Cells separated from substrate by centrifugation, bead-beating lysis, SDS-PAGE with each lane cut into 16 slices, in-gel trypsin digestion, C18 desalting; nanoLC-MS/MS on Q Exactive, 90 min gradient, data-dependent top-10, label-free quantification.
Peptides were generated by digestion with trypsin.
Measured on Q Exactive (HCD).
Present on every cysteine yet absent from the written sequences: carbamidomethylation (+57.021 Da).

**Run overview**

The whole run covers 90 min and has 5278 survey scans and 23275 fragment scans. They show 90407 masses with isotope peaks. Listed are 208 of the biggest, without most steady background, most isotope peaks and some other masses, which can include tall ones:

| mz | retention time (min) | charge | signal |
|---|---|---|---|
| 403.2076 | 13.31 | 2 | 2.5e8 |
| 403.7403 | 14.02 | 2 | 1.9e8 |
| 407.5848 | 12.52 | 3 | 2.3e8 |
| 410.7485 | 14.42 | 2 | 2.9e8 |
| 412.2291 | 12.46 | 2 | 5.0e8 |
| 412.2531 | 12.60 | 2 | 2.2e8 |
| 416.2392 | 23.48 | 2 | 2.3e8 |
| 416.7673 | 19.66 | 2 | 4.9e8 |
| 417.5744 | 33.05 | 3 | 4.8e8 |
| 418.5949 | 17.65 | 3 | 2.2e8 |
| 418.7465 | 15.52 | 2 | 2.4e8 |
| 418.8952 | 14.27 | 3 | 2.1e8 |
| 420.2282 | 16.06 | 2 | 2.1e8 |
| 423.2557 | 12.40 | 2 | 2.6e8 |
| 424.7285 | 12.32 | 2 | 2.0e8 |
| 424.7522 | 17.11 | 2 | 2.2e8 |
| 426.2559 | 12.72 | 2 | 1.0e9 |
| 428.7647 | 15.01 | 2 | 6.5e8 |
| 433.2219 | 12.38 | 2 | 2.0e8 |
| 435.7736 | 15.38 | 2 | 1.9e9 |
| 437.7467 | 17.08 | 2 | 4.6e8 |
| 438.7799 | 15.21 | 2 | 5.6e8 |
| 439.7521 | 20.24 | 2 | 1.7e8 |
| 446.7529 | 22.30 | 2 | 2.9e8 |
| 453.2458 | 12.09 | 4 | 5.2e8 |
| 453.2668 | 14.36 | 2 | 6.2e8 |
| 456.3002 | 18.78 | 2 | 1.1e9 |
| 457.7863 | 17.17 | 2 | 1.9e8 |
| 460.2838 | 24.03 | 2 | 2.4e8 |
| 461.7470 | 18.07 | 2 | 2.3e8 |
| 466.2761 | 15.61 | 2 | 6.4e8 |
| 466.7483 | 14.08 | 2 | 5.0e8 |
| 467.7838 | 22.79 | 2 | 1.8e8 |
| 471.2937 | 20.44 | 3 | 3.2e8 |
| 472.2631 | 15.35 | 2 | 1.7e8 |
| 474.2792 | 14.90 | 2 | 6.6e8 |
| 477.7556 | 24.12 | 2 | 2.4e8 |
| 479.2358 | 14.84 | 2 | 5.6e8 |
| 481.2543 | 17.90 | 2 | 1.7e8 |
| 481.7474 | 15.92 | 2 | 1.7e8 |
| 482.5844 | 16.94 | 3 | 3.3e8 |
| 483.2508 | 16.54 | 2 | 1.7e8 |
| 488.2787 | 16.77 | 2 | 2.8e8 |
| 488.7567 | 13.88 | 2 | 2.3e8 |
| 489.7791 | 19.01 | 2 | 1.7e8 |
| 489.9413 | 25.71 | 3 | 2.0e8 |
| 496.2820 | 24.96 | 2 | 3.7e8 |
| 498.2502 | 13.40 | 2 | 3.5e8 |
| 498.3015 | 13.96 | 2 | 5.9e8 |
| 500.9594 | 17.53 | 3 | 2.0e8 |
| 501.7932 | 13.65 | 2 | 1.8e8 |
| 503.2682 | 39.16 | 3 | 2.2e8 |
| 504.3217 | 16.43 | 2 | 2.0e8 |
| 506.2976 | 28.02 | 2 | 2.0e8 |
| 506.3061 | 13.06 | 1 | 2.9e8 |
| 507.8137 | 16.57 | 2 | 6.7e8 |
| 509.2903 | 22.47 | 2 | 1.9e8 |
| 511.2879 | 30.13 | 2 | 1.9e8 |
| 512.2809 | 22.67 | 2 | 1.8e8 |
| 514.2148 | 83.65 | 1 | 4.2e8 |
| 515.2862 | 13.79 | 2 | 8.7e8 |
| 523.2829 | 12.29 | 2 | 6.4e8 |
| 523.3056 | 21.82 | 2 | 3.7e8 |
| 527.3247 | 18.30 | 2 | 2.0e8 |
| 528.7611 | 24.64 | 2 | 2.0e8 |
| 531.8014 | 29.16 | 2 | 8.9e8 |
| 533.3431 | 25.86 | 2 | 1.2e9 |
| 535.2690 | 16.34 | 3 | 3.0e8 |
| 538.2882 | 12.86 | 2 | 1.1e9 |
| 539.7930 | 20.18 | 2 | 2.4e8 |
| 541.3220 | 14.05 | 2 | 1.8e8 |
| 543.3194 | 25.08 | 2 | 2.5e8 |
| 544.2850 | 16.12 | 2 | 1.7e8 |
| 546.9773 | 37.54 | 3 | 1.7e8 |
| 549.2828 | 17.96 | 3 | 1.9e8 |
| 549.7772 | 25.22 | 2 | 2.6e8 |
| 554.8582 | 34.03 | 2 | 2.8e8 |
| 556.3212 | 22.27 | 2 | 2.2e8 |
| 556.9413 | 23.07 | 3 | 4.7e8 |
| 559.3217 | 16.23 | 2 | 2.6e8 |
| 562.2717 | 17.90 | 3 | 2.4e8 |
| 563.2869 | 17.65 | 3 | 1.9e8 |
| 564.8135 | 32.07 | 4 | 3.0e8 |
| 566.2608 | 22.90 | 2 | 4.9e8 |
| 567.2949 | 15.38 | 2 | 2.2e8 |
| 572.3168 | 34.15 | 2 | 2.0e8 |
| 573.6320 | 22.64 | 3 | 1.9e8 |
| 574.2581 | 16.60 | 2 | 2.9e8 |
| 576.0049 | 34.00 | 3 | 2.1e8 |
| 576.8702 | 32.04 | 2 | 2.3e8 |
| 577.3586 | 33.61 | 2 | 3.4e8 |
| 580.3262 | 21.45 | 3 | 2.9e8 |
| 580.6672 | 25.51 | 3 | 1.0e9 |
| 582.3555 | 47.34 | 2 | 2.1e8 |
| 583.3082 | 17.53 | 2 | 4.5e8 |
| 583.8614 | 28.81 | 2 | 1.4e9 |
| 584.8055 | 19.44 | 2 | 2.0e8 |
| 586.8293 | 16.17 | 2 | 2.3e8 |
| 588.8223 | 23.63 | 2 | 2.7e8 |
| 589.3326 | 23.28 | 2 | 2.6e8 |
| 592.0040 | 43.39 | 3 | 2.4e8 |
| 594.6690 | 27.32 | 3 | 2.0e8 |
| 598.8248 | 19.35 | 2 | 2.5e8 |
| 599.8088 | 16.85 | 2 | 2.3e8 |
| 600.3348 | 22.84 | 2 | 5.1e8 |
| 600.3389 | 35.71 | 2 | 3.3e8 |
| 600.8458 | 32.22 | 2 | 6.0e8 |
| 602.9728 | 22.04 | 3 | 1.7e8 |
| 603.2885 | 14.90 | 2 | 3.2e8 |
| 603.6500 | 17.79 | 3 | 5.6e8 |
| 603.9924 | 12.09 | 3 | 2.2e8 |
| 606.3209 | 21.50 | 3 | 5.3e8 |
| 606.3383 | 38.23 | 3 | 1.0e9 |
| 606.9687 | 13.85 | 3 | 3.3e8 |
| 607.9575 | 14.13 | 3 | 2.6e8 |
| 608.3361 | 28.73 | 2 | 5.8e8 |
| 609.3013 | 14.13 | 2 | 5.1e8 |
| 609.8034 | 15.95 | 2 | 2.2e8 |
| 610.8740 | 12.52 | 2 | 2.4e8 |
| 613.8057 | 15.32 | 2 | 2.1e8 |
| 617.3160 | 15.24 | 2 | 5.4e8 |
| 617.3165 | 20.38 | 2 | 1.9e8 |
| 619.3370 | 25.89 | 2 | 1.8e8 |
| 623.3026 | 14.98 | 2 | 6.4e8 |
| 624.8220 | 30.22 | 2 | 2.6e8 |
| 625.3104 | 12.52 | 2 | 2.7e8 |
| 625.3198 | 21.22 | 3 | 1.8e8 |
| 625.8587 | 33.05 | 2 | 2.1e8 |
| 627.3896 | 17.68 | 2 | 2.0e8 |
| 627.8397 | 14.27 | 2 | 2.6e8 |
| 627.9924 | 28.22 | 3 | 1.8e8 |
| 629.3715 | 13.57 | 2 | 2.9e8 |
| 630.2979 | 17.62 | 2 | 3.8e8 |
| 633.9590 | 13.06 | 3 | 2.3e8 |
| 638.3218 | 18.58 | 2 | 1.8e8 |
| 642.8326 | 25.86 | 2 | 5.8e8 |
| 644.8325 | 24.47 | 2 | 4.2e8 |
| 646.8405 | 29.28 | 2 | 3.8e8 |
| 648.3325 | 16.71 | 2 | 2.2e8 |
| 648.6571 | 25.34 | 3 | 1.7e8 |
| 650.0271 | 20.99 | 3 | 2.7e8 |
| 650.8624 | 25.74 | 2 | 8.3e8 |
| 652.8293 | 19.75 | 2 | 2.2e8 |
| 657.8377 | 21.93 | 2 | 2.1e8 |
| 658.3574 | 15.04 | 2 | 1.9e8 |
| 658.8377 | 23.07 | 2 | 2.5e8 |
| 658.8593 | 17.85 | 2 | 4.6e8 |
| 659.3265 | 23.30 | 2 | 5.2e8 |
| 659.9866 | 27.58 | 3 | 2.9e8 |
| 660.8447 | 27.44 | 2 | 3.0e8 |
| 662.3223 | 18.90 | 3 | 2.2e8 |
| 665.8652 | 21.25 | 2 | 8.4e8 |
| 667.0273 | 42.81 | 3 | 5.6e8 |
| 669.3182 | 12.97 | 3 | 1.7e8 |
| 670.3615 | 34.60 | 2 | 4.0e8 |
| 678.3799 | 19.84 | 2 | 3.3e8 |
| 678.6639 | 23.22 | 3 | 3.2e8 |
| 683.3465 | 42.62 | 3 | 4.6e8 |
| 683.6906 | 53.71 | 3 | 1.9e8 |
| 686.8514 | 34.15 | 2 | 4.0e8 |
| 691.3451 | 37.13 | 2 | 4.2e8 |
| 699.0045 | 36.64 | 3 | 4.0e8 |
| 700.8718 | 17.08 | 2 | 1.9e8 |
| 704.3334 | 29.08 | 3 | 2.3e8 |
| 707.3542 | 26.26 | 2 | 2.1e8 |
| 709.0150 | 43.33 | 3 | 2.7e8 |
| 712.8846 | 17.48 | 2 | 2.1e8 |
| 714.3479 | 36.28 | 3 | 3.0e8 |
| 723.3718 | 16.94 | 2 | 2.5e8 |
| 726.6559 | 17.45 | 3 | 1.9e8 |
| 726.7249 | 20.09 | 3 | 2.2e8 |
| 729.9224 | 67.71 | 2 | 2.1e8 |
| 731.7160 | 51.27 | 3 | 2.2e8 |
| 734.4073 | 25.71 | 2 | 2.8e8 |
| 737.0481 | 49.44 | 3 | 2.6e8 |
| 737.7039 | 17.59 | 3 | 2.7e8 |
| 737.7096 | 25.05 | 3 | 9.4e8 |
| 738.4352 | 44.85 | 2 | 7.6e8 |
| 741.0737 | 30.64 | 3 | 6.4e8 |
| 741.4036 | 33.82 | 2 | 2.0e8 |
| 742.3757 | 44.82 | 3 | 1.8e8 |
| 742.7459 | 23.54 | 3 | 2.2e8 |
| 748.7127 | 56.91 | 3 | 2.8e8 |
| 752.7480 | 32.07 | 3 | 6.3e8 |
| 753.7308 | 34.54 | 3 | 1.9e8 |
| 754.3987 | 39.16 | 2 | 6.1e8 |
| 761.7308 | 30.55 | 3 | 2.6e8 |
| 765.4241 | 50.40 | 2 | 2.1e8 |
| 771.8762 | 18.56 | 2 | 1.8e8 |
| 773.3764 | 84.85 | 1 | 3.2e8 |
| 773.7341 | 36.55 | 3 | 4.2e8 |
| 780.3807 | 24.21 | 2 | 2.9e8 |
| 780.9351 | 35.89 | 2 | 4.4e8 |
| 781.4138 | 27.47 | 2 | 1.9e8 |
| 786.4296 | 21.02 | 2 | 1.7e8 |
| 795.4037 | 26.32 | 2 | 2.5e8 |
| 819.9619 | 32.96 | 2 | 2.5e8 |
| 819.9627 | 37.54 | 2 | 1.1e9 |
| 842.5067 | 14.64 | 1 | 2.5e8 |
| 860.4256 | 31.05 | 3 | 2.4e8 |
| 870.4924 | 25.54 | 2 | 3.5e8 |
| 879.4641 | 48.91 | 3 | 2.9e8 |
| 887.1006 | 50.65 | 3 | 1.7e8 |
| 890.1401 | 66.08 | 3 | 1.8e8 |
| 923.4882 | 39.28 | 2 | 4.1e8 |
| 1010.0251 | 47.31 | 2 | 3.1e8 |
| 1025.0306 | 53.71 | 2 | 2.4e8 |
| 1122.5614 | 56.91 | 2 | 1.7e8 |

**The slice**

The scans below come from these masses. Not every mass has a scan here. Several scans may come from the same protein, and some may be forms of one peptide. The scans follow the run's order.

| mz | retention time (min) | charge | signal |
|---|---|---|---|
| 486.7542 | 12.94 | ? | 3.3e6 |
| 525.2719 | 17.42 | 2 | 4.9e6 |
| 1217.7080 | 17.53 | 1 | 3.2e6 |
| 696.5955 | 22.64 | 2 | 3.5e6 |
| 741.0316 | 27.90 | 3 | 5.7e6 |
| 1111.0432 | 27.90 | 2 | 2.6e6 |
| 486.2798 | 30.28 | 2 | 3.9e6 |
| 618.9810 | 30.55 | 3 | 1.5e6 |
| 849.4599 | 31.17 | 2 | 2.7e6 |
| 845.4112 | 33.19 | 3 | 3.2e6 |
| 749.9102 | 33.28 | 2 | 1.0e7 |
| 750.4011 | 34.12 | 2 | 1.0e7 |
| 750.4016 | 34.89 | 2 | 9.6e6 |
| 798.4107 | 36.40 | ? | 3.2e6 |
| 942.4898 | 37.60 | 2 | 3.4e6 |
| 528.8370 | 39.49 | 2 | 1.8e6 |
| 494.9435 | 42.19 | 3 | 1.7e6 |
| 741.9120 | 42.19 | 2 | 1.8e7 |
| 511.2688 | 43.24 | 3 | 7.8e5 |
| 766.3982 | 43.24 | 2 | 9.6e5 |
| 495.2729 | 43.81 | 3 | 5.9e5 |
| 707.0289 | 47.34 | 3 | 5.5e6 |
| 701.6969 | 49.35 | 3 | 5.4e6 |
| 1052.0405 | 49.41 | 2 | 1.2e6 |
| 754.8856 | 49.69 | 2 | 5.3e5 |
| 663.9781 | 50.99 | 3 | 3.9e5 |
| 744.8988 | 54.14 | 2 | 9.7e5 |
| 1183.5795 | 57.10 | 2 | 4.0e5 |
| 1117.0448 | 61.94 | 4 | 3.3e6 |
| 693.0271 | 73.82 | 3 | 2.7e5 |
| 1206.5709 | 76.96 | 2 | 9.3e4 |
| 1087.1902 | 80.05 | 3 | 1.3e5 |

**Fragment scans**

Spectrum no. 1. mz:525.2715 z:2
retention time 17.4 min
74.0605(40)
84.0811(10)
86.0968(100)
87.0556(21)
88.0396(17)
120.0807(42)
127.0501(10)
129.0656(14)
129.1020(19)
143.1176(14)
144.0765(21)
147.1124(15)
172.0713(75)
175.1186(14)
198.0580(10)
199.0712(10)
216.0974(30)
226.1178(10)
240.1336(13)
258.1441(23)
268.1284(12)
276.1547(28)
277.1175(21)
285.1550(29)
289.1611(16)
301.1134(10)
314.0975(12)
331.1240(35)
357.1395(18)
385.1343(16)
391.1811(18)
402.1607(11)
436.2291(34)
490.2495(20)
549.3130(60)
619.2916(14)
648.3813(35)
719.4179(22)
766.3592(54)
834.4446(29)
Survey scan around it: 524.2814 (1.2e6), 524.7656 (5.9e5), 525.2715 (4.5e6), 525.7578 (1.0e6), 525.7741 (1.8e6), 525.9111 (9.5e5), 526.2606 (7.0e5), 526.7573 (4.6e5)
Peak annotations:
| m/z | ion |
|---|---|
| 175.1186 | y1 |
| 289.1611 | y3 |
| 436.2291 | y4 |
| 549.3130 | y5 |
| 648.3813 | y6 |
| 719.4179 | y7 |
| 834.4446 | y8 |
| 216.0974 | b2 |
| 331.1240 | b3 |
| 402.1607 | b4 |
| 199.0712 | b2-NH3 |
| 314.0975 | b3-NH3 |
| 385.1343 | b4-NH3 |
| 74.0605 | a1 |
| 301.1134 | int NDA |
| 86.0968 | L/I immonium |
| 87.0556 | N immonium |
| 88.0396 | D immonium |
| 120.0807 | F immonium |
Putative peptide: TNDAVLFGGR - very high
From: Methenyltetrahydromethanopterin cyclohydrolase (mch, O26867, Methanothermobacter thermautotrophicus)
Looks chimeric with: NGIFEVDEK (2+, m/z 525.76): y1 147.1124, b2 172.0713, y2 276.1547, b3 285.1550, y3 391.1811, y4 490.2495, y5 619.2916, y6 766.3592

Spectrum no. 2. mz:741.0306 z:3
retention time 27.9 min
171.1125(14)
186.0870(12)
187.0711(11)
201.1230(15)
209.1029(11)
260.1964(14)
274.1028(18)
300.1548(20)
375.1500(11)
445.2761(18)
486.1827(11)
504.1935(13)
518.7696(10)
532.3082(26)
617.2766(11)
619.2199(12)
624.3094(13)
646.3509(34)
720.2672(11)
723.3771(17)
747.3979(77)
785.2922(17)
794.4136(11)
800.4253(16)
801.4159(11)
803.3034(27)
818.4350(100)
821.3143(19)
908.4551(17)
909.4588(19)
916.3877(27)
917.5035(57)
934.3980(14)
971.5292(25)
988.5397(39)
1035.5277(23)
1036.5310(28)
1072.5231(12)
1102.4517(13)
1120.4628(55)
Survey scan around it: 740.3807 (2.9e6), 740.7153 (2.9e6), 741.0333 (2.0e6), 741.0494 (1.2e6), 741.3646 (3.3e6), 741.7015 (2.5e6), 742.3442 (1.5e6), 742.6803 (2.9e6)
Peak annotations:
| m/z | ion |
|---|---|
| 260.1964 | y2 |
| 445.2761 | y4 |
| 532.3082 | y5 |
| 646.3509 | y6 |
| 747.3979 | y7 |
| 818.4350 | y8 |
| 917.5035 | y9 |
| 988.5397 | y10 |
| 274.1028 | b3 |
| 375.1500 | b4 |
| 504.1935 | b5 |
| 619.2199 | b6 |
| 720.2672 | b7 |
| 821.3143 | b8 |
| 934.3980 | b9 |
| 1120.4628 | b11 |
| 800.4253 | y8-H2O |
| 801.4159 | y8-NH3 |
| 486.1827 | b5-H2O |
| 803.3034 | b8-H2O |
| 916.3877 | b9-H2O |
| 1102.4517 | b11-H2O |
| 171.1125 | int AV |
| 186.0870 | int GQ |
| 187.0711 | int GE |
| 300.1548 | int IAD |
Putative peptide: SGETEDTTIADIAVATNSGQIK - very high
From: Enolase (eno, L7VLP4, Thermoclostridium stercorarium)

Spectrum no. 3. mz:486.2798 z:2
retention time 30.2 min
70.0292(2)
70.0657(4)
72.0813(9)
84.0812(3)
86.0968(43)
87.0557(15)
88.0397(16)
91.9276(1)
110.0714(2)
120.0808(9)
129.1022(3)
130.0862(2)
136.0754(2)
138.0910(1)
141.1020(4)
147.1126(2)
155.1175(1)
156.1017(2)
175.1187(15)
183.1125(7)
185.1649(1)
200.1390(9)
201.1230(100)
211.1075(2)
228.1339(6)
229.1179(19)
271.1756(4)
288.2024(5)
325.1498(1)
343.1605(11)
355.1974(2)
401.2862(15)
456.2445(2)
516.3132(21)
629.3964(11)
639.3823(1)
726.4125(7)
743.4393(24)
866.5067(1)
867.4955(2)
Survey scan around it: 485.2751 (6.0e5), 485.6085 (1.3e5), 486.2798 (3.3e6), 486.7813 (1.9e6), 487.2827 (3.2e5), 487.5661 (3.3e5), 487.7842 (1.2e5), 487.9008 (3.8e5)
Peak annotations:
| m/z | ion |
|---|---|
| 175.1187 | y1 |
| 288.2024 | y2 |
| 516.3132 | y4 |
| 629.3964 | y5 |
| 743.4393 | y6 |
| 229.1179 | b2 |
| 343.1605 | b3 |
| 456.2445 | b4 |
| 271.1756 | y2-NH3 |
| 726.4125 | y6-NH3 |
| 211.1075 | b2-H2O |
| 325.1498 | b3-H2O |
| 88.0397 | a1 |
| 201.1230 | a2 |
| 200.1390 | int LN-CO |
| 228.1339 | int LN |
| 86.0968 | L/I immonium |
| 87.0557 | N immonium |
Putative peptide: DLNIIDIR - high
From: Ribosomal silencing factor RsfS (rsfS, A3DEU1, Acetivibrio thermocellus)

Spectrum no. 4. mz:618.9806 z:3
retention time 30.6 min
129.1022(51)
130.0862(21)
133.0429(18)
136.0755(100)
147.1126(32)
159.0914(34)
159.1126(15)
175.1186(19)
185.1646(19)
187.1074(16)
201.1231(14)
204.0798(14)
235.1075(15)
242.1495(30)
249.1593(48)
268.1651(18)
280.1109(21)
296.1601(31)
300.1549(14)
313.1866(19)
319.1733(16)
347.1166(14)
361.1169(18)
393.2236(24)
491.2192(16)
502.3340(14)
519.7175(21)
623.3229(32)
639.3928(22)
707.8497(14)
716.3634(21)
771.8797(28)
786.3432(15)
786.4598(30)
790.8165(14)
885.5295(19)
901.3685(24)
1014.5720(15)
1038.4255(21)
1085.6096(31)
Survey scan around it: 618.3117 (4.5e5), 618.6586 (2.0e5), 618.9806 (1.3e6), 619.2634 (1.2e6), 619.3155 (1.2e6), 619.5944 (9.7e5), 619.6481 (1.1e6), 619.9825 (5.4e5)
Peak annotations:
| m/z | ion |
|---|---|
| 147.1126 | y1 |
| 502.3340 | y4 |
| 639.3928 | y5 |
| 786.4598 | y6 |
| 885.5295 | y7 |
| 1014.5720 | y8 |
| 1085.6096 | y9 |
| 623.3229 | y10++ |
| 716.3634 | y11++ |
| 296.1601 | b3 |
| 129.1022 | y1-H2O |
| 130.0862 | y1-NH3 |
| 707.8497 | y11-NH3++ |
| 771.8797 | y12-NH3++ |
| 268.1651 | a3 |
| 300.1549 | int AEV |
| 313.1866 | int ALQ |
| 361.1169 | int CAE |
| 133.0429 | C(cam) immonium |
| 159.0914 | W immonium |
Putative peptide: [Gln->pyro-Glu]-QALQWCAEVFHNLKK - very high
From: Enolase (eno, L7VLP4, Thermoclostridium stercorarium)

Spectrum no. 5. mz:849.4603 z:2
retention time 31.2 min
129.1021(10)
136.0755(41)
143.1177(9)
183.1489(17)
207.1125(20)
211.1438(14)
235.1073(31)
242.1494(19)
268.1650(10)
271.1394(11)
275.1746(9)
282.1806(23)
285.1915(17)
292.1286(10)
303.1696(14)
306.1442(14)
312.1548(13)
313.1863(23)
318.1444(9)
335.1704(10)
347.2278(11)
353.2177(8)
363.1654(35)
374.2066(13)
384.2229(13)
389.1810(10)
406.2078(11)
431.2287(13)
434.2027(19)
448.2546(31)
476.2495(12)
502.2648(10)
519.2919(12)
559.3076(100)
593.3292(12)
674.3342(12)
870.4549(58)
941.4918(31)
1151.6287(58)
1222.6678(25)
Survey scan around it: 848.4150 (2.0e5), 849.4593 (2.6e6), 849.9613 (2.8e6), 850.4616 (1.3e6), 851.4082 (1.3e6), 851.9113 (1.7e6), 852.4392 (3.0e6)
Peak annotations:
| m/z | ion |
|---|---|
| 347.2278 | y3 |
| 559.3076 | y5 |
| 674.3342 | y6 |
| 870.4549 | y8 |
| 941.4918 | y9 |
| 1151.6287 | y11 |
| 1222.6678 | y12 |
| 235.1073 | b2 |
| 306.1442 | b3 |
| 363.1654 | b4 |
| 476.2495 | b5 |
| 129.1021 | y1-H2O |
| 207.1125 | a2 |
| 335.1704 | a4 |
| 448.2546 | a5 |
| 183.1489 | int PI-CO |
| 211.1438 | int PI |
| 242.1494 | int AGI |
| 268.1650 | int APV |
| 282.1806 | int IAP |
| 312.1548 | int PVD |
| 313.1863 | int AAGI |
| 353.2177 | int APIA |
| 593.3292 | int PIAPVD |
| 136.0755 | Y immonium |
Putative peptide: YAAGIAPIAPVDPDSLK - very high
From: Methenyltetrahydromethanopterin cyclohydrolase (mch, O26867, Methanothermobacter thermautotrophicus)

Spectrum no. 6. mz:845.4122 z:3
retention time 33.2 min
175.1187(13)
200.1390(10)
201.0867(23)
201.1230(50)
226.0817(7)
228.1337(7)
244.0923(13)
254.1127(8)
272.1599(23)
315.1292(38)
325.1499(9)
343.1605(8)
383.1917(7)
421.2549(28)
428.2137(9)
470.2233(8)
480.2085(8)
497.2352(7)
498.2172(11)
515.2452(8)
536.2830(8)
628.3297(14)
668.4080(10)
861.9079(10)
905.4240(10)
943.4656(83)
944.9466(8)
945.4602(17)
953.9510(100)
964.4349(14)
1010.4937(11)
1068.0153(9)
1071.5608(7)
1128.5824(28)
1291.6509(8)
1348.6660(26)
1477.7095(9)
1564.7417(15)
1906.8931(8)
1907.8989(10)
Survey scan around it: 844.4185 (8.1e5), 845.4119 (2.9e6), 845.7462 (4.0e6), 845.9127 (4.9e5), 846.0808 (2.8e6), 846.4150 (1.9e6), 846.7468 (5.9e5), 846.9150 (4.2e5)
Peak annotations:
| m/z | ion |
|---|---|
| 175.1187 | y1 |
| 421.2549 | y3 |
| 536.2830 | y4 |
| 943.4656 | y7 |
| 1071.5608 | y8 |
| 1128.5824 | y9 |
| 1291.6509 | y10 |
| 1348.6660 | y11 |
| 1477.7095 | y12 |
| 1564.7417 | y13 |
| 861.9079 | y15++ |
| 905.4240 | y16++ |
| 1906.8931 | y17 |
| 953.9510 | y17++ |
| 1010.4937 | y18++ |
| 201.1230 | b2 |
| 272.1599 | b3 |
| 515.2452 | b5 |
| 628.3297 | b6 |
| 944.9466 | y17-H2O++ |
| 383.1917 | b4-H2O |
| 497.2352 | b5-H2O |
| 498.2172 | b5-NH3 |
| 200.1390 | int NL-CO |
| 201.0867 | int AE |
| 226.0817 | int EN-H2O |
| 228.1337 | int NL |
| 244.0923 | int EN |
| 315.1292 | int AEN |
| 343.1605 | int PSSA |
| 428.2137 | int LAEN |
| 1907.8989 | y17 isotope |
Putative peptide: SLAENLPSSASEGYGKPFYDVFR - very high
From: Methenyltetrahydromethanopterin cyclohydrolase (mch, O26867, Methanothermobacter thermautotrophicus)

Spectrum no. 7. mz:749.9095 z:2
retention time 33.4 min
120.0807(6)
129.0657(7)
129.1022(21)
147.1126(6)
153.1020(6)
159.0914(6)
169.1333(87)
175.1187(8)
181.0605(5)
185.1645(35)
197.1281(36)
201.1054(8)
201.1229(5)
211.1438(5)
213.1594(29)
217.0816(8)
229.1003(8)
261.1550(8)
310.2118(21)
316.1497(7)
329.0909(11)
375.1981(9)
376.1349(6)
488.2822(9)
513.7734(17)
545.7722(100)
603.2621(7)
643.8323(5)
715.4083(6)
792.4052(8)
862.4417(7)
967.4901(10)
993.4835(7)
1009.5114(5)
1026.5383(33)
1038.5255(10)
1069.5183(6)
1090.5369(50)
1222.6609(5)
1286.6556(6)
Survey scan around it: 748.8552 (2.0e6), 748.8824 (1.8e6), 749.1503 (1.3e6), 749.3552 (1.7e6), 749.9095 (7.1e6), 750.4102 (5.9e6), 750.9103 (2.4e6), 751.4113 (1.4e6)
Peak annotations:
| m/z | ion |
|---|---|
| 147.1126 | y1 |
| 261.1550 | y3 |
| 375.1981 | y4 |
| 488.2822 | y5 |
| 715.4083 | y7 |
| 862.4417 | y8 |
| 993.4835 | y9 |
| 1090.5369 | y10 |
| 545.7722 | y10++ |
| 1286.6556 | y12 |
| 643.8323 | y12++ |
| 213.1594 | b2 |
| 310.2118 | b3 |
| 129.1022 | y1-H2O |
| 1026.5383 | y10-CH4SO |
| 513.7734 | y10-CH4SO++ |
| 1222.6609 | y12-CH4SO |
| 185.1645 | a2 |
| 169.1333 | int PV-CO |
| 197.1281 | int PV |
| 201.1054 | int PM-CO |
| 211.1438 | int LP |
| 229.1003 | int PM |
| 376.1349 | int PMM[Oxidation] |
| 603.2621 | int PMM[Oxidation]NI |
Putative peptide: VLPVPMM[Oxidation]NIINGGK - moderate; or VLPVPMM[Oxidation]NILNGGK - very low
I/L variants: identical fragment masses.
From: Enolase (eno, L7VLP4, Thermoclostridium stercorarium)

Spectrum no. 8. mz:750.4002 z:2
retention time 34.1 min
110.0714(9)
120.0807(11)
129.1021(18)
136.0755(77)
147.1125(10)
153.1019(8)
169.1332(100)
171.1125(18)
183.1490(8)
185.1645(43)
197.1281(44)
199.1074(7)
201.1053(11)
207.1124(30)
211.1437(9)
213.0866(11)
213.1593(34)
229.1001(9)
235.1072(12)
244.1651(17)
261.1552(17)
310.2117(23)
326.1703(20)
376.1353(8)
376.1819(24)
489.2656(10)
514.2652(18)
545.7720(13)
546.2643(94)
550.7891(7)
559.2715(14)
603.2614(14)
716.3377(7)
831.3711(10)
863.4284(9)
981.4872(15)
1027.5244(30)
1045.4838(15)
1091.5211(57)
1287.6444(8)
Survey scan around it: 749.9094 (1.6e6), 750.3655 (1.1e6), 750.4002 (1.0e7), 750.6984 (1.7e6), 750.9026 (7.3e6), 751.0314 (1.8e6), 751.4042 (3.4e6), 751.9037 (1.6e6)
Peak annotations:
| m/z | ion |
|---|---|
| 147.1125 | y1 |
| 261.1552 | y3 |
| 376.1819 | y4 |
| 489.2656 | y5 |
| 863.4284 | y8 |
| 1091.5211 | y10 |
| 546.2643 | y10++ |
| 1287.6444 | y12 |
| 213.1593 | b2 |
| 310.2117 | b3 |
| 129.1021 | y1-H2O |
| 1027.5244 | y10-CH4SO |
| 514.2652 | y10-CH4SO++ |
| 185.1645 | a2 |
| 376.1353 | int PMM[Oxidation] |
| 603.2614 | int PMM[Oxidation]NI |
Putative peptide: VLPVPMM[Oxidation]NIIN[Deamidated]GGK - low; or VLPVPMM[Oxidation]NILN[Deamidated]GGK - low
I/L variants: identical fragment masses.
From: Enolase (eno, L7VLP4, Thermoclostridium stercorarium)

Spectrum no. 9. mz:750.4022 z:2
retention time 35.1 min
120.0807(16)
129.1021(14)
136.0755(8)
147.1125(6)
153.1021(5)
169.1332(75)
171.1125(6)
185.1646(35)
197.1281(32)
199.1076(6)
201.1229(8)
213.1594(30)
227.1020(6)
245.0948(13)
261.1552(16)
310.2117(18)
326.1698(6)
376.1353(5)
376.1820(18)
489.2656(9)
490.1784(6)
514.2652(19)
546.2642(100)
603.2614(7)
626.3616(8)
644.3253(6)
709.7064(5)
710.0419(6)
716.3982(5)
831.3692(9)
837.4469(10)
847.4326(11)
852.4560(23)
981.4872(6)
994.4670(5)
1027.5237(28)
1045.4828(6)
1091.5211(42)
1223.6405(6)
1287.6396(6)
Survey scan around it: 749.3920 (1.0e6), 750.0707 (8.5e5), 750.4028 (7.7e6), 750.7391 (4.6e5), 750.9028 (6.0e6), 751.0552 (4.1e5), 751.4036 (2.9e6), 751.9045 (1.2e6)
Peak annotations:
| m/z | ion |
|---|---|
| 147.1125 | y1 |
| 261.1552 | y3 |
| 376.1820 | y4 |
| 489.2656 | y5 |
| 716.3982 | y7 |
| 847.4326 | y8 |
| 994.4670 | y9 |
| 1091.5211 | y10 |
| 546.2642 | y10++ |
| 1287.6396 | y12 |
| 644.3253 | y12++ |
| 213.1594 | b2 |
| 310.2117 | b3 |
| 129.1021 | y1-H2O |
| 1027.5237 | y10-CH4SO |
| 514.2652 | y10-CH4SO++ |
| 1223.6405 | y12-CH4SO |
| 185.1646 | a2 |
| 169.1332 | int PV-CO |
| 197.1281 | int PV |
| 245.0948 | int PM[Oxidation] |
| 376.1353 | int PM[Oxidation]M |
| 490.1784 | int PM[Oxidation]MN |
| 603.2614 | int PM[Oxidation]MNI |
Putative peptide: VLPVPM[Oxidation]MNIIN[Deamidated]GGK - low; or VLPVPM[Oxidation]MNILN[Deamidated]GGK - low
I/L variants: identical fragment masses.
From: Enolase (eno, L7VLP4, Thermoclostridium stercorarium)

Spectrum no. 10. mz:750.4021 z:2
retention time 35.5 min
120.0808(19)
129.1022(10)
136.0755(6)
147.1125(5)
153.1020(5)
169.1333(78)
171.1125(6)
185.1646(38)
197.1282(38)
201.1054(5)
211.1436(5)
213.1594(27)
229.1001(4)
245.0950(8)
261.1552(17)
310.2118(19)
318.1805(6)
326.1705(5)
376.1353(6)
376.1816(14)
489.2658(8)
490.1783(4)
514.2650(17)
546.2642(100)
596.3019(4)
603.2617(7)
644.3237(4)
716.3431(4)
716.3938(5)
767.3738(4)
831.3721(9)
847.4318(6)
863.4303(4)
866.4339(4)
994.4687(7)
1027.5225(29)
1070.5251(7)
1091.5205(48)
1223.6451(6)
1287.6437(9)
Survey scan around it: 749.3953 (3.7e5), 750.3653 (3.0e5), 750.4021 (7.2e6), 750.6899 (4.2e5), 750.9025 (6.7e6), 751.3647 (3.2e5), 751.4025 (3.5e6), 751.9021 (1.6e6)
Peak annotations:
| m/z | ion |
|---|---|
| 147.1125 | y1 |
| 261.1552 | y3 |
| 376.1816 | y4 |
| 489.2658 | y5 |
| 716.3938 | y7 |
| 847.4318 | y8 |
| 994.4687 | y9 |
| 1091.5205 | y10 |
| 546.2642 | y10++ |
| 1287.6437 | y12 |
| 644.3237 | y12++ |
| 213.1594 | b2 |
| 310.2118 | b3 |
| 129.1022 | y1-H2O |
| 1027.5225 | y10-CH4SO |
| 514.2650 | y10-CH4SO++ |
| 1223.6451 | y12-CH4SO |
| 185.1646 | a2 |
| 169.1333 | int PV-CO |
| 197.1282 | int PV |
| 211.1436 | int LP |
| 245.0950 | int PM[Oxidation] |
| 376.1353 | int PM[Oxidation]M |
| 490.1783 | int PM[Oxidation]MN |
| 603.2617 | int PM[Oxidation]MNI |
| 716.3431 | int PM[Oxidation]MNII |
Putative peptide: VLPVPM[Oxidation]MNIIN[Deamidated]GGK - low; or VLPVPM[Oxidation]MNILN[Deamidated]GGK - low; or VLPVPMM[Oxidation]NIIN[Deamidated]GGK - very low
From: Enolase (eno, L7VLP4, Thermoclostridium stercorarium)

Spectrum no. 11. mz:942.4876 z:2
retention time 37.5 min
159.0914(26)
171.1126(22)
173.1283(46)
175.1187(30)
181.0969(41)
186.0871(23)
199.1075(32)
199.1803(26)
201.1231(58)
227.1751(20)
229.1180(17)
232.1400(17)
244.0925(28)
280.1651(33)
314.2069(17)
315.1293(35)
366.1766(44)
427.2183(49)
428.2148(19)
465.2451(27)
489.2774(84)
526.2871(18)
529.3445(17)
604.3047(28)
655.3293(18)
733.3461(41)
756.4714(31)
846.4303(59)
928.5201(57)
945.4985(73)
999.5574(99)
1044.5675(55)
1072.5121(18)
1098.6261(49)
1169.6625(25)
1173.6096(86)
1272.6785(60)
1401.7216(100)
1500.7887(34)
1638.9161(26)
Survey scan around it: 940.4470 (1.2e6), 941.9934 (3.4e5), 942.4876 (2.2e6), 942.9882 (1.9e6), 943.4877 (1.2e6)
Peak annotations: -
Putative peptide: no peptide assigned

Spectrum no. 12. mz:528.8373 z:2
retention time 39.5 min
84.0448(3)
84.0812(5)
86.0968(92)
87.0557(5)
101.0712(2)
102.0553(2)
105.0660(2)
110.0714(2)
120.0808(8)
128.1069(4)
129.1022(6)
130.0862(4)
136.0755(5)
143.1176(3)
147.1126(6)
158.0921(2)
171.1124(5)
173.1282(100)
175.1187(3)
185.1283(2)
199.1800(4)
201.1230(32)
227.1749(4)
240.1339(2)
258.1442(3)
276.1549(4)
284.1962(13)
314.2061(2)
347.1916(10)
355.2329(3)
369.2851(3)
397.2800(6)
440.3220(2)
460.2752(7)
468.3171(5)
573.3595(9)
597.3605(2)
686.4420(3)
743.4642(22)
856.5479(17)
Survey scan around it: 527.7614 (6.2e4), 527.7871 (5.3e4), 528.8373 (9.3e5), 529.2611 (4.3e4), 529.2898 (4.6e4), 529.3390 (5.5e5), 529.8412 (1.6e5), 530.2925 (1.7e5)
Peak annotations:
| m/z | ion |
|---|---|
| 147.1126 | y1 |
| 276.1549 | y2 |
| 347.1916 | y3 |
| 460.2752 | y4 |
| 573.3595 | y5 |
| 686.4420 | y6 |
| 743.4642 | y7 |
| 856.5479 | y8 |
| 201.1230 | b2 |
| 314.2061 | b3 |
| 129.1022 | y1-H2O |
| 130.0862 | y1-NH3 |
| 258.1442 | y2-H2O |
| 173.1282 | a2 |
| 143.1176 | int IG-CO |
| 171.1124 | int IG |
| 185.1283 | int LA |
| 199.1800 | int II-CO |
| 227.1749 | int II |
| 284.1962 | int IIG |
| 397.2800 | int IIGI |
| 84.0448 | E-H2O immonium |
| 84.0812 | K-NH3 immonium |
| 86.0968 | L/I immonium |
| 102.0553 | E immonium |
Putative peptide: SIIGILLAEK - very high
From: NUDIX hydrolase (Cthe_0674, A3DD80, Acetivibrio thermocellus)

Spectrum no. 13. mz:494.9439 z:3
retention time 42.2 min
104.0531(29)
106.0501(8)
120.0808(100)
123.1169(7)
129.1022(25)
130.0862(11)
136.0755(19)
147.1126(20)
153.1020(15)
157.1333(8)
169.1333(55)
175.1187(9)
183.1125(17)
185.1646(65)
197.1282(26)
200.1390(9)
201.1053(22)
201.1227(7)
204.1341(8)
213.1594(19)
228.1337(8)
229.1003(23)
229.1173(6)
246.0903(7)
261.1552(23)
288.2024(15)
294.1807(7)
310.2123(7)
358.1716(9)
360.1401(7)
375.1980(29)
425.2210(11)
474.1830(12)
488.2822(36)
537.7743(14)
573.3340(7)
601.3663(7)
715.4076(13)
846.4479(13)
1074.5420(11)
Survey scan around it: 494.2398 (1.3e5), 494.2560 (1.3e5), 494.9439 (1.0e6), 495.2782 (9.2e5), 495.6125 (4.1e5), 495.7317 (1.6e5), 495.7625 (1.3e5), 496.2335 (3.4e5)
Peak annotations:
| m/z | ion |
|---|---|
| 147.1126 | y1 |
| 204.1341 | y2 |
| 261.1552 | y3 |
| 375.1980 | y4 |
| 488.2822 | y5 |
| 601.3663 | y6 |
| 715.4076 | y7 |
| 846.4479 | y8 |
| 1074.5420 | y10 |
| 537.7743 | y10++ |
| 213.1594 | b2 |
| 310.2123 | b3 |
| 129.1022 | y1-H2O |
| 130.0862 | y1-NH3 |
| 358.1716 | y4-NH3 |
| 185.1646 | a2 |
| 169.1333 | int PV-CO |
| 197.1282 | int PV |
| 200.1390 | int NI-CO |
| 201.1053 | int PM-CO |
| 228.1337 | int NI |
| 229.1003 | int PM |
| 246.0903 | int MN |
| 294.1807 | int PVP |
| 360.1401 | int PMM |
| 425.2210 | int PVPM |
| 474.1830 | int PMMN |
| 104.0531 | M immonium |
Putative peptide: VLPVPMMNIINGGK - moderate; or VLPVPMMNILNGGK - very low
I/L variants: identical fragment masses.
From: Enolase (eno, L7VLP4, Thermoclostridium stercorarium)

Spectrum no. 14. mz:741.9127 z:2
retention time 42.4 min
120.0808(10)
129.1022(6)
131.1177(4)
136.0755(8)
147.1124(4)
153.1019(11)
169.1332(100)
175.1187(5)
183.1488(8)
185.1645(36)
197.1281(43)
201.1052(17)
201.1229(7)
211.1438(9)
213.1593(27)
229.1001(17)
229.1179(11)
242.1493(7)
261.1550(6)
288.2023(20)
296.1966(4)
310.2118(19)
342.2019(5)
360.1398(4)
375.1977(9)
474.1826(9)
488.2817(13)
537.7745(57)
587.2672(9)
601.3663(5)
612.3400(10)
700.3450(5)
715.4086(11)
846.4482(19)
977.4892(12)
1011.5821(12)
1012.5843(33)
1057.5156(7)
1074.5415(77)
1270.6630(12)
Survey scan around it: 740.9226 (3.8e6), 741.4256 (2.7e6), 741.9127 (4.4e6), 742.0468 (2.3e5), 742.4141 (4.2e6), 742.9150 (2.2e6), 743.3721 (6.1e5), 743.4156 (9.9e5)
Peak annotations:
| m/z | ion |
|---|---|
| 147.1124 | y1 |
| 261.1550 | y3 |
| 375.1977 | y4 |
| 488.2817 | y5 |
| 601.3663 | y6 |
| 715.4086 | y7 |
| 846.4482 | y8 |
| 977.4892 | y9 |
| 1074.5415 | y10 |
| 537.7745 | y10++ |
| 1270.6630 | y12 |
| 213.1593 | b2 |
| 310.2118 | b3 |
| 129.1022 | y1-H2O |
| 1057.5156 | y10-NH3 |
| 185.1645 | a2 |
| 169.1332 | int PV-CO |
| 183.1488 | int LP-CO |
| 197.1281 | int PV |
| 201.1052 | int PM-CO |
| 211.1438 | int LP |
| 229.1001 | int PM |
| 360.1398 | int PMM |
| 474.1826 | int PMMN |
| 587.2672 | int PMMNI |
Putative peptide: VLPVPMMNIINGGK - moderate; or VLPVPMMNILNGGK - very low
I/L variants: identical fragment masses.
From: Enolase (eno, L7VLP4, Thermoclostridium stercorarium)

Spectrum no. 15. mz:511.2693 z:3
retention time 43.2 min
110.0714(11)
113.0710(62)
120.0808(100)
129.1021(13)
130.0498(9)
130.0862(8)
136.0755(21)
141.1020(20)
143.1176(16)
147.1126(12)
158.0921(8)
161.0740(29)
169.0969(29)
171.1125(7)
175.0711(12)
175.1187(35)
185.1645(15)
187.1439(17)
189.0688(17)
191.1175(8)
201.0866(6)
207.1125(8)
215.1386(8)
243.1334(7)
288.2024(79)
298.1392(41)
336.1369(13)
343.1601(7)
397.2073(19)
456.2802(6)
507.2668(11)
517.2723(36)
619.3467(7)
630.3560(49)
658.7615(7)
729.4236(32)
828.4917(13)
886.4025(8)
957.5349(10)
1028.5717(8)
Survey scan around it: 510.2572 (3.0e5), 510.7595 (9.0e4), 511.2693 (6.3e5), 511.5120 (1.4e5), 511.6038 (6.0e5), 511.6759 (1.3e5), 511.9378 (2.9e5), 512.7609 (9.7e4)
Peak annotations:
| m/z | ion |
|---|---|
| 175.1187 | y1 |
| 288.2024 | y2 |
| 517.2723 | y4 |
| 630.3560 | y5 |
| 729.4236 | y6 |
| 828.4917 | y7 |
| 957.5349 | y8 |
| 1028.5717 | y9 |
| 189.0688 | b2 |
| 336.1369 | b3 |
| 158.0921 | y1-NH3 |
| 161.0740 | a2 |
| 141.1020 | int AP-CO |
| 169.0969 | int AP |
| 201.0866 | int AE |
| 298.1392 | int PAE |
| 343.1601 | int IND |
| 397.2073 | int PAEV |
| 120.0808 | F immonium |
Putative peptide: GMFAPAEVVINDLR - very high
From: Methenyltetrahydromethanopterin cyclohydrolase (mch, O26867, Methanothermobacter thermautotrophicus)

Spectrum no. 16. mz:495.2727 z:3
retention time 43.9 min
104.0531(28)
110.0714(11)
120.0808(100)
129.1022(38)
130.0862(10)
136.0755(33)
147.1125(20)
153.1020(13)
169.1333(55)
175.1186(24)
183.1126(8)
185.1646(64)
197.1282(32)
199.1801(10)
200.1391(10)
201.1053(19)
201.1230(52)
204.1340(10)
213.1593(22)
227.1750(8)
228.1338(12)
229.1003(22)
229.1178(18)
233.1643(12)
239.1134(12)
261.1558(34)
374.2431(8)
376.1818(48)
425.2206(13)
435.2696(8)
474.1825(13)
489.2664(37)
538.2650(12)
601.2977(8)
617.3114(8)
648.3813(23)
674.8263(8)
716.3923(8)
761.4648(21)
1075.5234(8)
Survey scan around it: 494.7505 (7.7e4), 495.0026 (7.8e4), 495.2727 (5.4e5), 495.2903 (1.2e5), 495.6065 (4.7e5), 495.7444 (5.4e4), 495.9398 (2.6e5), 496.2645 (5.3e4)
Peak annotations:
| m/z | ion |
|---|---|
| 147.1125 | y1 |
| 204.1340 | y2 |
| 261.1558 | y3 |
| 376.1818 | y4 |
| 489.2664 | y5 |
| 716.3923 | y7 |
| 1075.5234 | y10 |
| 538.2650 | y10++ |
| 213.1593 | b2 |
| 129.1022 | y1-H2O |
| 130.0862 | y1-NH3 |
| 185.1646 | a2 |
| 425.2206 | int PVPM |
| 474.1825 | int PMMN |
| 104.0531 | M immonium |
Putative peptide: VLPVPMMNIIN[Deamidated]GGK - low; or VLPVPMMNILN[Deamidated]GGK - low
I/L variants: identical fragment masses.
From: Enolase (eno, L7VLP4, Thermoclostridium stercorarium)

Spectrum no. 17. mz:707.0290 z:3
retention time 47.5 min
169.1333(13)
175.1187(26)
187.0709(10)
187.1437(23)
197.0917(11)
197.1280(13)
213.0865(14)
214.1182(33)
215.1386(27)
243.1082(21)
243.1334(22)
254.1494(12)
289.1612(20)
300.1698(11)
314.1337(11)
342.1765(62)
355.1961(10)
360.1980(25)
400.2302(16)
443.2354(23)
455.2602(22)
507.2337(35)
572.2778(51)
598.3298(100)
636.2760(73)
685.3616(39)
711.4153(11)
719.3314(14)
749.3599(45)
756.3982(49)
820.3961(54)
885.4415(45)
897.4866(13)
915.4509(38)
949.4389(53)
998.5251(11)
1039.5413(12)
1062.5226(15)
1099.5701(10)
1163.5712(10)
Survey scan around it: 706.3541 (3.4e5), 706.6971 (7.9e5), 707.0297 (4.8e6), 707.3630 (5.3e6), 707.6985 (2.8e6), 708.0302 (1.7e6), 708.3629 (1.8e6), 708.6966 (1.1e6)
Peak annotations:
| m/z | ion |
|---|---|
| 175.1187 | y1 |
| 289.1612 | y2 |
| 360.1980 | y3 |
| 507.2337 | y4 |
| 636.2760 | y5 |
| 749.3599 | y6 |
| 820.3961 | y7 |
| 949.4389 | y8 |
| 1062.5226 | y9 |
| 1163.5712 | y10 |
| 214.1182 | b2 |
| 342.1765 | b3 |
| 455.2602 | b4 |
| 443.2354 | y4-CH4SO |
| 572.2778 | y5-CH4SO |
| 685.3616 | y6-CH4SO |
| 756.3982 | y7-CH4SO |
| 885.4415 | y8-CH4SO |
| 998.5251 | y9-CH4SO |
| 1099.5701 | y10-CH4SO |
| 197.0917 | b2-NH3 |
| 1039.5413 | b10-H2O |
| 187.1437 | int TL-CO |
| 197.1280 | int TL-H2O |
| 215.1386 | int TL |
| 243.1082 | int NQ |
| 243.1334 | int LE |
Putative peptide: VNQIGTLTETLEAIEM[Oxidation]ANR - very high
From: Enolase (eno, L7VLP4, Thermoclostridium stercorarium)

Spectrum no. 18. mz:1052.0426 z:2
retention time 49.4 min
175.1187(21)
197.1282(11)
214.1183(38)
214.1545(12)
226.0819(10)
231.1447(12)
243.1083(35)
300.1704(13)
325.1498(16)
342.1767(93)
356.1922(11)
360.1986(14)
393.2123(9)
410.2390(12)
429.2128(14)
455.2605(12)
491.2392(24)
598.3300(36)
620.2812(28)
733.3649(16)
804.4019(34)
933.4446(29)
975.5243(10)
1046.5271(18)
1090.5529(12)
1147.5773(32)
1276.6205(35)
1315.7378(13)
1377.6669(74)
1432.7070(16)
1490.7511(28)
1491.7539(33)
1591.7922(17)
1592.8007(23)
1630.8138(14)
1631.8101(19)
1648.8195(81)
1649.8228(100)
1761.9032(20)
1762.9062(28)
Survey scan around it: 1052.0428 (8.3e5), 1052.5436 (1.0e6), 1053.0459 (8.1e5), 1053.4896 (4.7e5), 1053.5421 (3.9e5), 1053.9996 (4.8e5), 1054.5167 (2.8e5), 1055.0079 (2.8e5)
Relative to scan 17, the neutral mass is about 15.99 Da lighter. The peaks in common include scan 17's b2, b3, b4, y1 and y3. Moved by the same mass: that scan's y4 to 491.2392, y5 to 620.2812, y6 to 733.3649, y7 to 804.4019, y8 to 933.4446.
Peak annotations:
| m/z | ion |
|---|---|
| 175.1187 | y1 |
| 360.1986 | y3 |
| 491.2392 | y4 |
| 620.2812 | y5 |
| 733.3649 | y6 |
| 804.4019 | y7 |
| 933.4446 | y8 |
| 1046.5271 | y9 |
| 1147.5773 | y10 |
| 1276.6205 | y11 |
| 1377.6669 | y12 |
| 1490.7511 | y13 |
| 1591.7922 | y14 |
| 1648.8195 | y15 |
| 1761.9032 | y16 |
| 214.1183 | b2 |
| 342.1767 | b3 |
| 455.2605 | b4 |
| 1630.8138 | y15-H2O |
| 325.1498 | b3-NH3 |
| 243.1083 | int NQ |
| 356.1922 | int NQI |
| 1491.7539 | y13 isotope |
| 1592.8007 | y14 isotope |
| 1631.8101 | y15-H2O isotope |
| 1649.8228 | y15 isotope |
| 1762.9062 | y16 isotope |
Putative peptide: VNQIGTLTETLEAIEMANR - very high
From: Enolase (eno, L7VLP4, Thermoclostridium stercorarium)

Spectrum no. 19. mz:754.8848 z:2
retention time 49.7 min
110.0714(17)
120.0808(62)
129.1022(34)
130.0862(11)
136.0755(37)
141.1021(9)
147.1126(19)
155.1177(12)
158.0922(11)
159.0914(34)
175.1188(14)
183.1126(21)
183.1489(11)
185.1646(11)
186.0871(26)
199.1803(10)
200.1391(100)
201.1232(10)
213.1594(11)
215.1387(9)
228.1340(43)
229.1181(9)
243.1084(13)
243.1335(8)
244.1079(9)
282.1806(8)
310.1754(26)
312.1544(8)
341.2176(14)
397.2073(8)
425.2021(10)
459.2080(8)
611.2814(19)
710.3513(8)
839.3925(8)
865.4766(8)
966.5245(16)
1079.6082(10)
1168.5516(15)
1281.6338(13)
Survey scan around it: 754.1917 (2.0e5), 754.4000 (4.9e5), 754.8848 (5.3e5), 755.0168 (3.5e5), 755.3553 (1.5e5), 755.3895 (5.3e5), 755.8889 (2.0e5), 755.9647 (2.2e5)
Peak annotations:
| m/z | ion |
|---|---|
| 147.1126 | y1 |
| 310.1754 | y2 |
| 425.2021 | y3 |
| 611.2814 | y4 |
| 710.3513 | y5 |
| 839.3925 | y6 |
| 1168.5516 | y9 |
| 1281.6338 | y10 |
| 228.1340 | b2 |
| 341.2176 | b3 |
| 129.1022 | y1-H2O |
| 130.0862 | y1-NH3 |
| 200.1391 | a2 |
| 201.1232 | int LD-CO |
| 215.1387 | int TL |
| 229.1181 | int LD |
| 243.1335 | int LE |
| 459.2080 | int DTLE |
| 136.0755 | Y immonium |
| 159.0914 | W immonium |
Putative peptide: NLLDTLEVWDYK - very high
From: DNA replication and repair protein RecF (recF, A3DHZ7, Acetivibrio thermocellus)

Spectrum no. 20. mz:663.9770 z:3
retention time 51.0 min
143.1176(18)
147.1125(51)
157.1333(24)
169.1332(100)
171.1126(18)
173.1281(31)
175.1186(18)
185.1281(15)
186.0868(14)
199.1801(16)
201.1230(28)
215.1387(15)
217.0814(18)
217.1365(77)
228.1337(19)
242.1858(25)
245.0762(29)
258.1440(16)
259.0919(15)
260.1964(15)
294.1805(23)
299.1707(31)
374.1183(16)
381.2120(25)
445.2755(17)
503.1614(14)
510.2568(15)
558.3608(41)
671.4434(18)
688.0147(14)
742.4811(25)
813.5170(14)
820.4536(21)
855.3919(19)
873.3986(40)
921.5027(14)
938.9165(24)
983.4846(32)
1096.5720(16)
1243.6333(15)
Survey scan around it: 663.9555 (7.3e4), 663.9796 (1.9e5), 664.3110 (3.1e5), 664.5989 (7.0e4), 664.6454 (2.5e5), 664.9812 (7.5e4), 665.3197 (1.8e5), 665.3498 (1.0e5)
Peak annotations:
| m/z | ion |
|---|---|
| 147.1125 | y1 |
| 294.1805 | y2 |
| 381.2120 | y3 |
| 510.2568 | y4 |
| 855.3919 | y7 |
| 983.4846 | y8 |
| 1096.5720 | y9 |
| 1243.6333 | y10 |
| 873.3986 | y14++ |
| 938.9165 | y15++ |
| 217.1365 | a2 |
| 374.1183 | int DEE |
| 503.1614 | int DEEE |
Putative peptide: IMDEEEFLKDMVESFK - very high
From: Pyruvate/ketoisovalerate oxidoreductase, gamma subunit (Cthe_2390, A3DI13, Acetivibrio thermocellus)

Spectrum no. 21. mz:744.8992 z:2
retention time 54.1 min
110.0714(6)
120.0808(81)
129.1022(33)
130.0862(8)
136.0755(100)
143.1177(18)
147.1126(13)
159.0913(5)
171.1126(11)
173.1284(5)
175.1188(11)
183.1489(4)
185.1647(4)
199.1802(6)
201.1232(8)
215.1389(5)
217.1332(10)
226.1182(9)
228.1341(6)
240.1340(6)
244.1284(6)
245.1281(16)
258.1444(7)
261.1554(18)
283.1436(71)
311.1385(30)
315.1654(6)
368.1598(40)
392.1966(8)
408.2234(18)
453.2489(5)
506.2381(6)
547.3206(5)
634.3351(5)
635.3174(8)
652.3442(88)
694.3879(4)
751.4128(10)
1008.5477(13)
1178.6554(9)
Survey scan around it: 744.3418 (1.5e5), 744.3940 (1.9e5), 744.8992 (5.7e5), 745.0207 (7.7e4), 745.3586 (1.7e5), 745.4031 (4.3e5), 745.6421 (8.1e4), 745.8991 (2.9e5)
Peak annotations:
| m/z | ion |
|---|---|
| 147.1126 | y1 |
| 261.1554 | y2 |
| 408.2234 | y3 |
| 652.3442 | y5 |
| 751.4128 | y6 |
| 1008.5477 | y9 |
| 1178.6554 | y11 |
| 311.1385 | b2 |
| 368.1598 | b3 |
| 129.1022 | y1-H2O |
| 130.0862 | y1-NH3 |
| 244.1284 | y2-NH3 |
| 635.3174 | y5-NH3 |
| 283.1436 | a2 |
| 143.1177 | int GL-CO |
| 171.1126 | int GL |
| 173.1284 | int SL-CO |
| 201.1232 | int SL |
| 217.1332 | int PF-CO |
| 228.1341 | int GLG |
| 240.1340 | int LGS-H2O |
| 245.1281 | int PF |
| 258.1444 | int LGS |
| 315.1654 | int GLGS |
| 392.1966 | int PFF |
| 506.2381 | int PFFN |
| 120.0808 | F immonium |
| 136.0755 | Y immonium |
Putative peptide: YFGLGSLVPFFNK - very high
From: tRNA-guanine transglycosylase, various specificities (Cthe_3185, A3DKA1, Acetivibrio thermocellus)

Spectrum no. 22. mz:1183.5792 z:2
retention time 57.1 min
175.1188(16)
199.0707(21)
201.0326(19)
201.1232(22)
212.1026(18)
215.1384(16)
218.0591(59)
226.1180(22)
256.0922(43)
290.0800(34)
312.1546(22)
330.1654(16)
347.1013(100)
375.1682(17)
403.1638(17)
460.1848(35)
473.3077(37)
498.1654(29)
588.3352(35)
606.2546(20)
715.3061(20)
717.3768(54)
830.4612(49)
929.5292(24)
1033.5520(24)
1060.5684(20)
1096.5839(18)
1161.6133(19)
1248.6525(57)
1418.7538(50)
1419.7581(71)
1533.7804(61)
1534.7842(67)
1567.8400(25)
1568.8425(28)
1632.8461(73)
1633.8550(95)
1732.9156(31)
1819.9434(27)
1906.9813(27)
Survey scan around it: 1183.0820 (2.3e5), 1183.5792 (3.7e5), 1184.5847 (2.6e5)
Peak annotations: -
Putative peptide: unknown

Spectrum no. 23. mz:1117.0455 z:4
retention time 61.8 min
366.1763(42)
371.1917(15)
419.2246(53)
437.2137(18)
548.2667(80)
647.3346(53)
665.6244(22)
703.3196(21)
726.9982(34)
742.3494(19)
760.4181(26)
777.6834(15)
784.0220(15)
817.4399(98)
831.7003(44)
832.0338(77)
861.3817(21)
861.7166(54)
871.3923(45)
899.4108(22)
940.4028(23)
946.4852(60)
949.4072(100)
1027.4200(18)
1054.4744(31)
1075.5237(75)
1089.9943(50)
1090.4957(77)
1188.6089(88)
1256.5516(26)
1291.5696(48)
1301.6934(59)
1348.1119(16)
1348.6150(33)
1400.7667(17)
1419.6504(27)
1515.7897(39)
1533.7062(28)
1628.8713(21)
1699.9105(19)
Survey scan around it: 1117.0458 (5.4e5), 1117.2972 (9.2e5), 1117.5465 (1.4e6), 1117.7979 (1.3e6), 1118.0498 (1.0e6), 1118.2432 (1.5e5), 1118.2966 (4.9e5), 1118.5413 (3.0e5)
Peak annotations: -
Putative peptide: unidentified

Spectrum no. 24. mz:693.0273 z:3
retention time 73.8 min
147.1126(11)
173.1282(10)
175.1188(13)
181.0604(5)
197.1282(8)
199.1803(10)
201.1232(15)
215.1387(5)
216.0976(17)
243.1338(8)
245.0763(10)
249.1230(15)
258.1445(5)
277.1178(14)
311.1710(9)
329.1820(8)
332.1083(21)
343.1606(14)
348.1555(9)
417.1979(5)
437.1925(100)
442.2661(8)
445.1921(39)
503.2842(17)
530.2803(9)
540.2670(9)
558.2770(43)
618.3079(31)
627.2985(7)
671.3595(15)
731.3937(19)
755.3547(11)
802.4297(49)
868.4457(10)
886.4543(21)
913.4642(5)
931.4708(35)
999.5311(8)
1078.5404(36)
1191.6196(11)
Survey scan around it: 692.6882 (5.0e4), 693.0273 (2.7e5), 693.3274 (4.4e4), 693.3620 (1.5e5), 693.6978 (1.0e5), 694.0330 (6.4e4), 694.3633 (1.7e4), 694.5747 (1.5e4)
Peak annotations:
| m/z | ion |
|---|---|
| 147.1126 | y1 |
| 931.4708 | y8 |
| 1078.5404 | y9 |
| 1191.6196 | y10 |
| 201.1232 | b2 |
| 445.1921 | b4 |
| 558.2770 | b5 |
| 671.3595 | b6 |
| 886.4543 | b8 |
| 999.5311 | b9 |
| 258.1445 | y2-H2O |
| 913.4642 | y8-H2O |
| 540.2670 | b5-H2O |
| 868.4457 | b8-H2O |
| 173.1282 | a2 |
| 417.1979 | a4 |
| 530.2803 | a5 |
| 311.1710 | int LSQ-H2O |
| 329.1820 | int LSQ |
| 332.1083 | int SED |
| 442.2661 | int ILSQ |
Putative peptide: ISEDILSQIFQALDDLEK - high
From: Pyruvate, phosphate dikinase (ppdK, F4LSZ5, Tepidanaerobacter acetatoxydans)

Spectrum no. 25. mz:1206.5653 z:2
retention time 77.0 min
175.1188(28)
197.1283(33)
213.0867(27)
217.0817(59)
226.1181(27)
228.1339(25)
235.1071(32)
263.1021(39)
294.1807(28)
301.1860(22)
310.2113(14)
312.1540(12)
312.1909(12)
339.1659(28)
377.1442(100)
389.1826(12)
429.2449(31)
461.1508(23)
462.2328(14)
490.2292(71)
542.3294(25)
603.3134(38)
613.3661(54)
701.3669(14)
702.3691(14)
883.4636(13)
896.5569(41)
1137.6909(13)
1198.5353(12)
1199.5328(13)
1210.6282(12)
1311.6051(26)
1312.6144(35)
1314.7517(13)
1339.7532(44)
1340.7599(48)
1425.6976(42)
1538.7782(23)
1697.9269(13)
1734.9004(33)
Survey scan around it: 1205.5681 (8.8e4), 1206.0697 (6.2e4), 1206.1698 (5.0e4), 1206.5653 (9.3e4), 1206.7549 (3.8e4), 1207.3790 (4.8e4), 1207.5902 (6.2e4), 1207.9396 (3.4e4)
Peak annotations:
| m/z | ion |
|---|---|
| 294.1807 | y2 |
| 1198.5353 | y10 |
| 1311.6051 | y11 |
| 217.0817 | b2 |
| 1199.5328 | y10 isotope |
| 1312.6144 | y11 isotope |
Putative peptide: SETDEDPVLLLDDVMSELDFK via the M+2 peak - low
From: DNA replication and repair protein RecF (recF, A3DHZ7, Acetivibrio thermocellus), if the peptide is right

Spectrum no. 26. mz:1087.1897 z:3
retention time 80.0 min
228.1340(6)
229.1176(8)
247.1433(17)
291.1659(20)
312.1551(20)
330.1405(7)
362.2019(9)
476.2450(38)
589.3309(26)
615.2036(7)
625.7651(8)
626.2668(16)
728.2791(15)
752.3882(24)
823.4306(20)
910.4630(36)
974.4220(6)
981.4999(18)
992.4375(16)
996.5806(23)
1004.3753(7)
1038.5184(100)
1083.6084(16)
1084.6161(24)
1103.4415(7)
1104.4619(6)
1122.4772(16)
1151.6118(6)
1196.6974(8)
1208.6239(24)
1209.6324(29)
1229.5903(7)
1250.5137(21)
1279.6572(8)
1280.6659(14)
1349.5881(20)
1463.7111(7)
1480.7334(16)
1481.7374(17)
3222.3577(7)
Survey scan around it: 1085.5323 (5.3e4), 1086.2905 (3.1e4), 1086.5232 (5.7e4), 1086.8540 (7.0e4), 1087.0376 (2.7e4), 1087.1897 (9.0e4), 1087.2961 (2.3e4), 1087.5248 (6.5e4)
Peak annotations: -
Putative peptide: not identified

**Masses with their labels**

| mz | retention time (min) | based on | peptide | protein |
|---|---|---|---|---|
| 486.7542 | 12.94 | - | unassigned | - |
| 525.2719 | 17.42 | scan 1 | TNDAVLFGGR | mch |
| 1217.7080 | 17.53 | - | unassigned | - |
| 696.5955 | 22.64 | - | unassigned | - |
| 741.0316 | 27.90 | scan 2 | SGETEDTTIADIAVATNSGQIK | eno |
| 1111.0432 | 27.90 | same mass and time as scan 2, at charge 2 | SGETEDTTIADIAVATNSGQIK | eno |
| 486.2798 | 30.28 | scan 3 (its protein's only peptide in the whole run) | DLNIIDIR | rsfS (rests on one peptide) |
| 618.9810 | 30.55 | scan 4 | [Gln->pyro-Glu]-QALQWCAEVFHNLKK | eno |
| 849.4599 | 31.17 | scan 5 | YAAGIAPIAPVDPDSLK | mch |
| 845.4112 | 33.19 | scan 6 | SLAENLPSSASEGYGKPFYDVFR | mch |
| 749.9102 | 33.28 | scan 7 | VLPVPMM[Oxidation]NIINGGK (I or L uncertain) | eno |
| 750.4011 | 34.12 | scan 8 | VLPVPMM[Oxidation]NIIN[Deamidated]GGK (I or L uncertain) | eno |
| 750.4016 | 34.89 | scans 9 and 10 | VLPVPM[Oxidation]MNIIN[Deamidated]GGK (I or L uncertain) | eno |
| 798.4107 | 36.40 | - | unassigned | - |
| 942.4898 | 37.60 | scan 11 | unassigned | - |
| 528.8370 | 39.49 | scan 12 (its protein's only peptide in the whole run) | SIIGILLAEK | NUDIX hydrolase (A3DD80) (rests on one peptide) |
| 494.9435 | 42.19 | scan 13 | VLPVPMMNIINGGK (I or L uncertain) | eno |
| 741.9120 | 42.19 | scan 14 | VLPVPMMNIINGGK (I or L uncertain) | eno |
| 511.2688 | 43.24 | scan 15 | GMFAPAEVVINDLR | mch |
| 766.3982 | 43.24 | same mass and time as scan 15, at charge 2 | GMFAPAEVVINDLR | mch |
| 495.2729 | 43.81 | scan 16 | VLPVPMMNIIN[Deamidated]GGK (I or L uncertain) | eno |
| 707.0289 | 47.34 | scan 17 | VNQIGTLTETLEAIEM[Oxidation]ANR | eno |
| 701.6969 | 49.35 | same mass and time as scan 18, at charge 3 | VNQIGTLTETLEAIEMANR | eno |
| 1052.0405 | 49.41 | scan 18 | VNQIGTLTETLEAIEMANR | eno |
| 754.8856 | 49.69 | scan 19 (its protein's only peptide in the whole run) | NLLDTLEVWDYK | recF (rests on one peptide) |
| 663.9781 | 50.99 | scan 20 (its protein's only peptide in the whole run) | IMDEEEFLKDMVESFK | Pyruvate/ketoisovalerate oxidoreductase, gamma subunit (A3DI13) (rests on one peptide) |
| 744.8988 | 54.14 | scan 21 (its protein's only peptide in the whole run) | YFGLGSLVPFFNK | tRNA-guanine transglycosylase, various specificities (A3DKA1) (rests on one peptide) |
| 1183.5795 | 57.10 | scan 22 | unassigned | - |
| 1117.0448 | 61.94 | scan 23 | unassigned | - |
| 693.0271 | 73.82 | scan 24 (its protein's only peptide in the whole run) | ISEDILSQIFQALDDLEK | ppdK (rests on one peptide) |
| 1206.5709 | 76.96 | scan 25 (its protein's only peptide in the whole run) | SETDEDPVLLLDDVMSELDFK via the M+2 peak (uncertain) | recF, if the peptide is right (rests on one peptide) |
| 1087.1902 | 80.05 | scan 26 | unassigned | - |

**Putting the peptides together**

- Scans 1, 5, 6 and 15: 4 peptides of Methenyltetrahydromethanopterin cyclohydrolase (mch, O26867, Methanothermobacter thermautotrophicus). These scans cover residues 207-223, 228-237, 252-274 and 286-299 of its 320 residues.
- Scans 2, 4, 7, 8, 9, 10, 13, 14, 16, 17 and 18: 4 peptides of Enolase (eno, L7VLP4, Thermoclostridium stercorarium). These scans cover residues 143-156, 179-193, 347-365 and 376-397 of its 438 residues.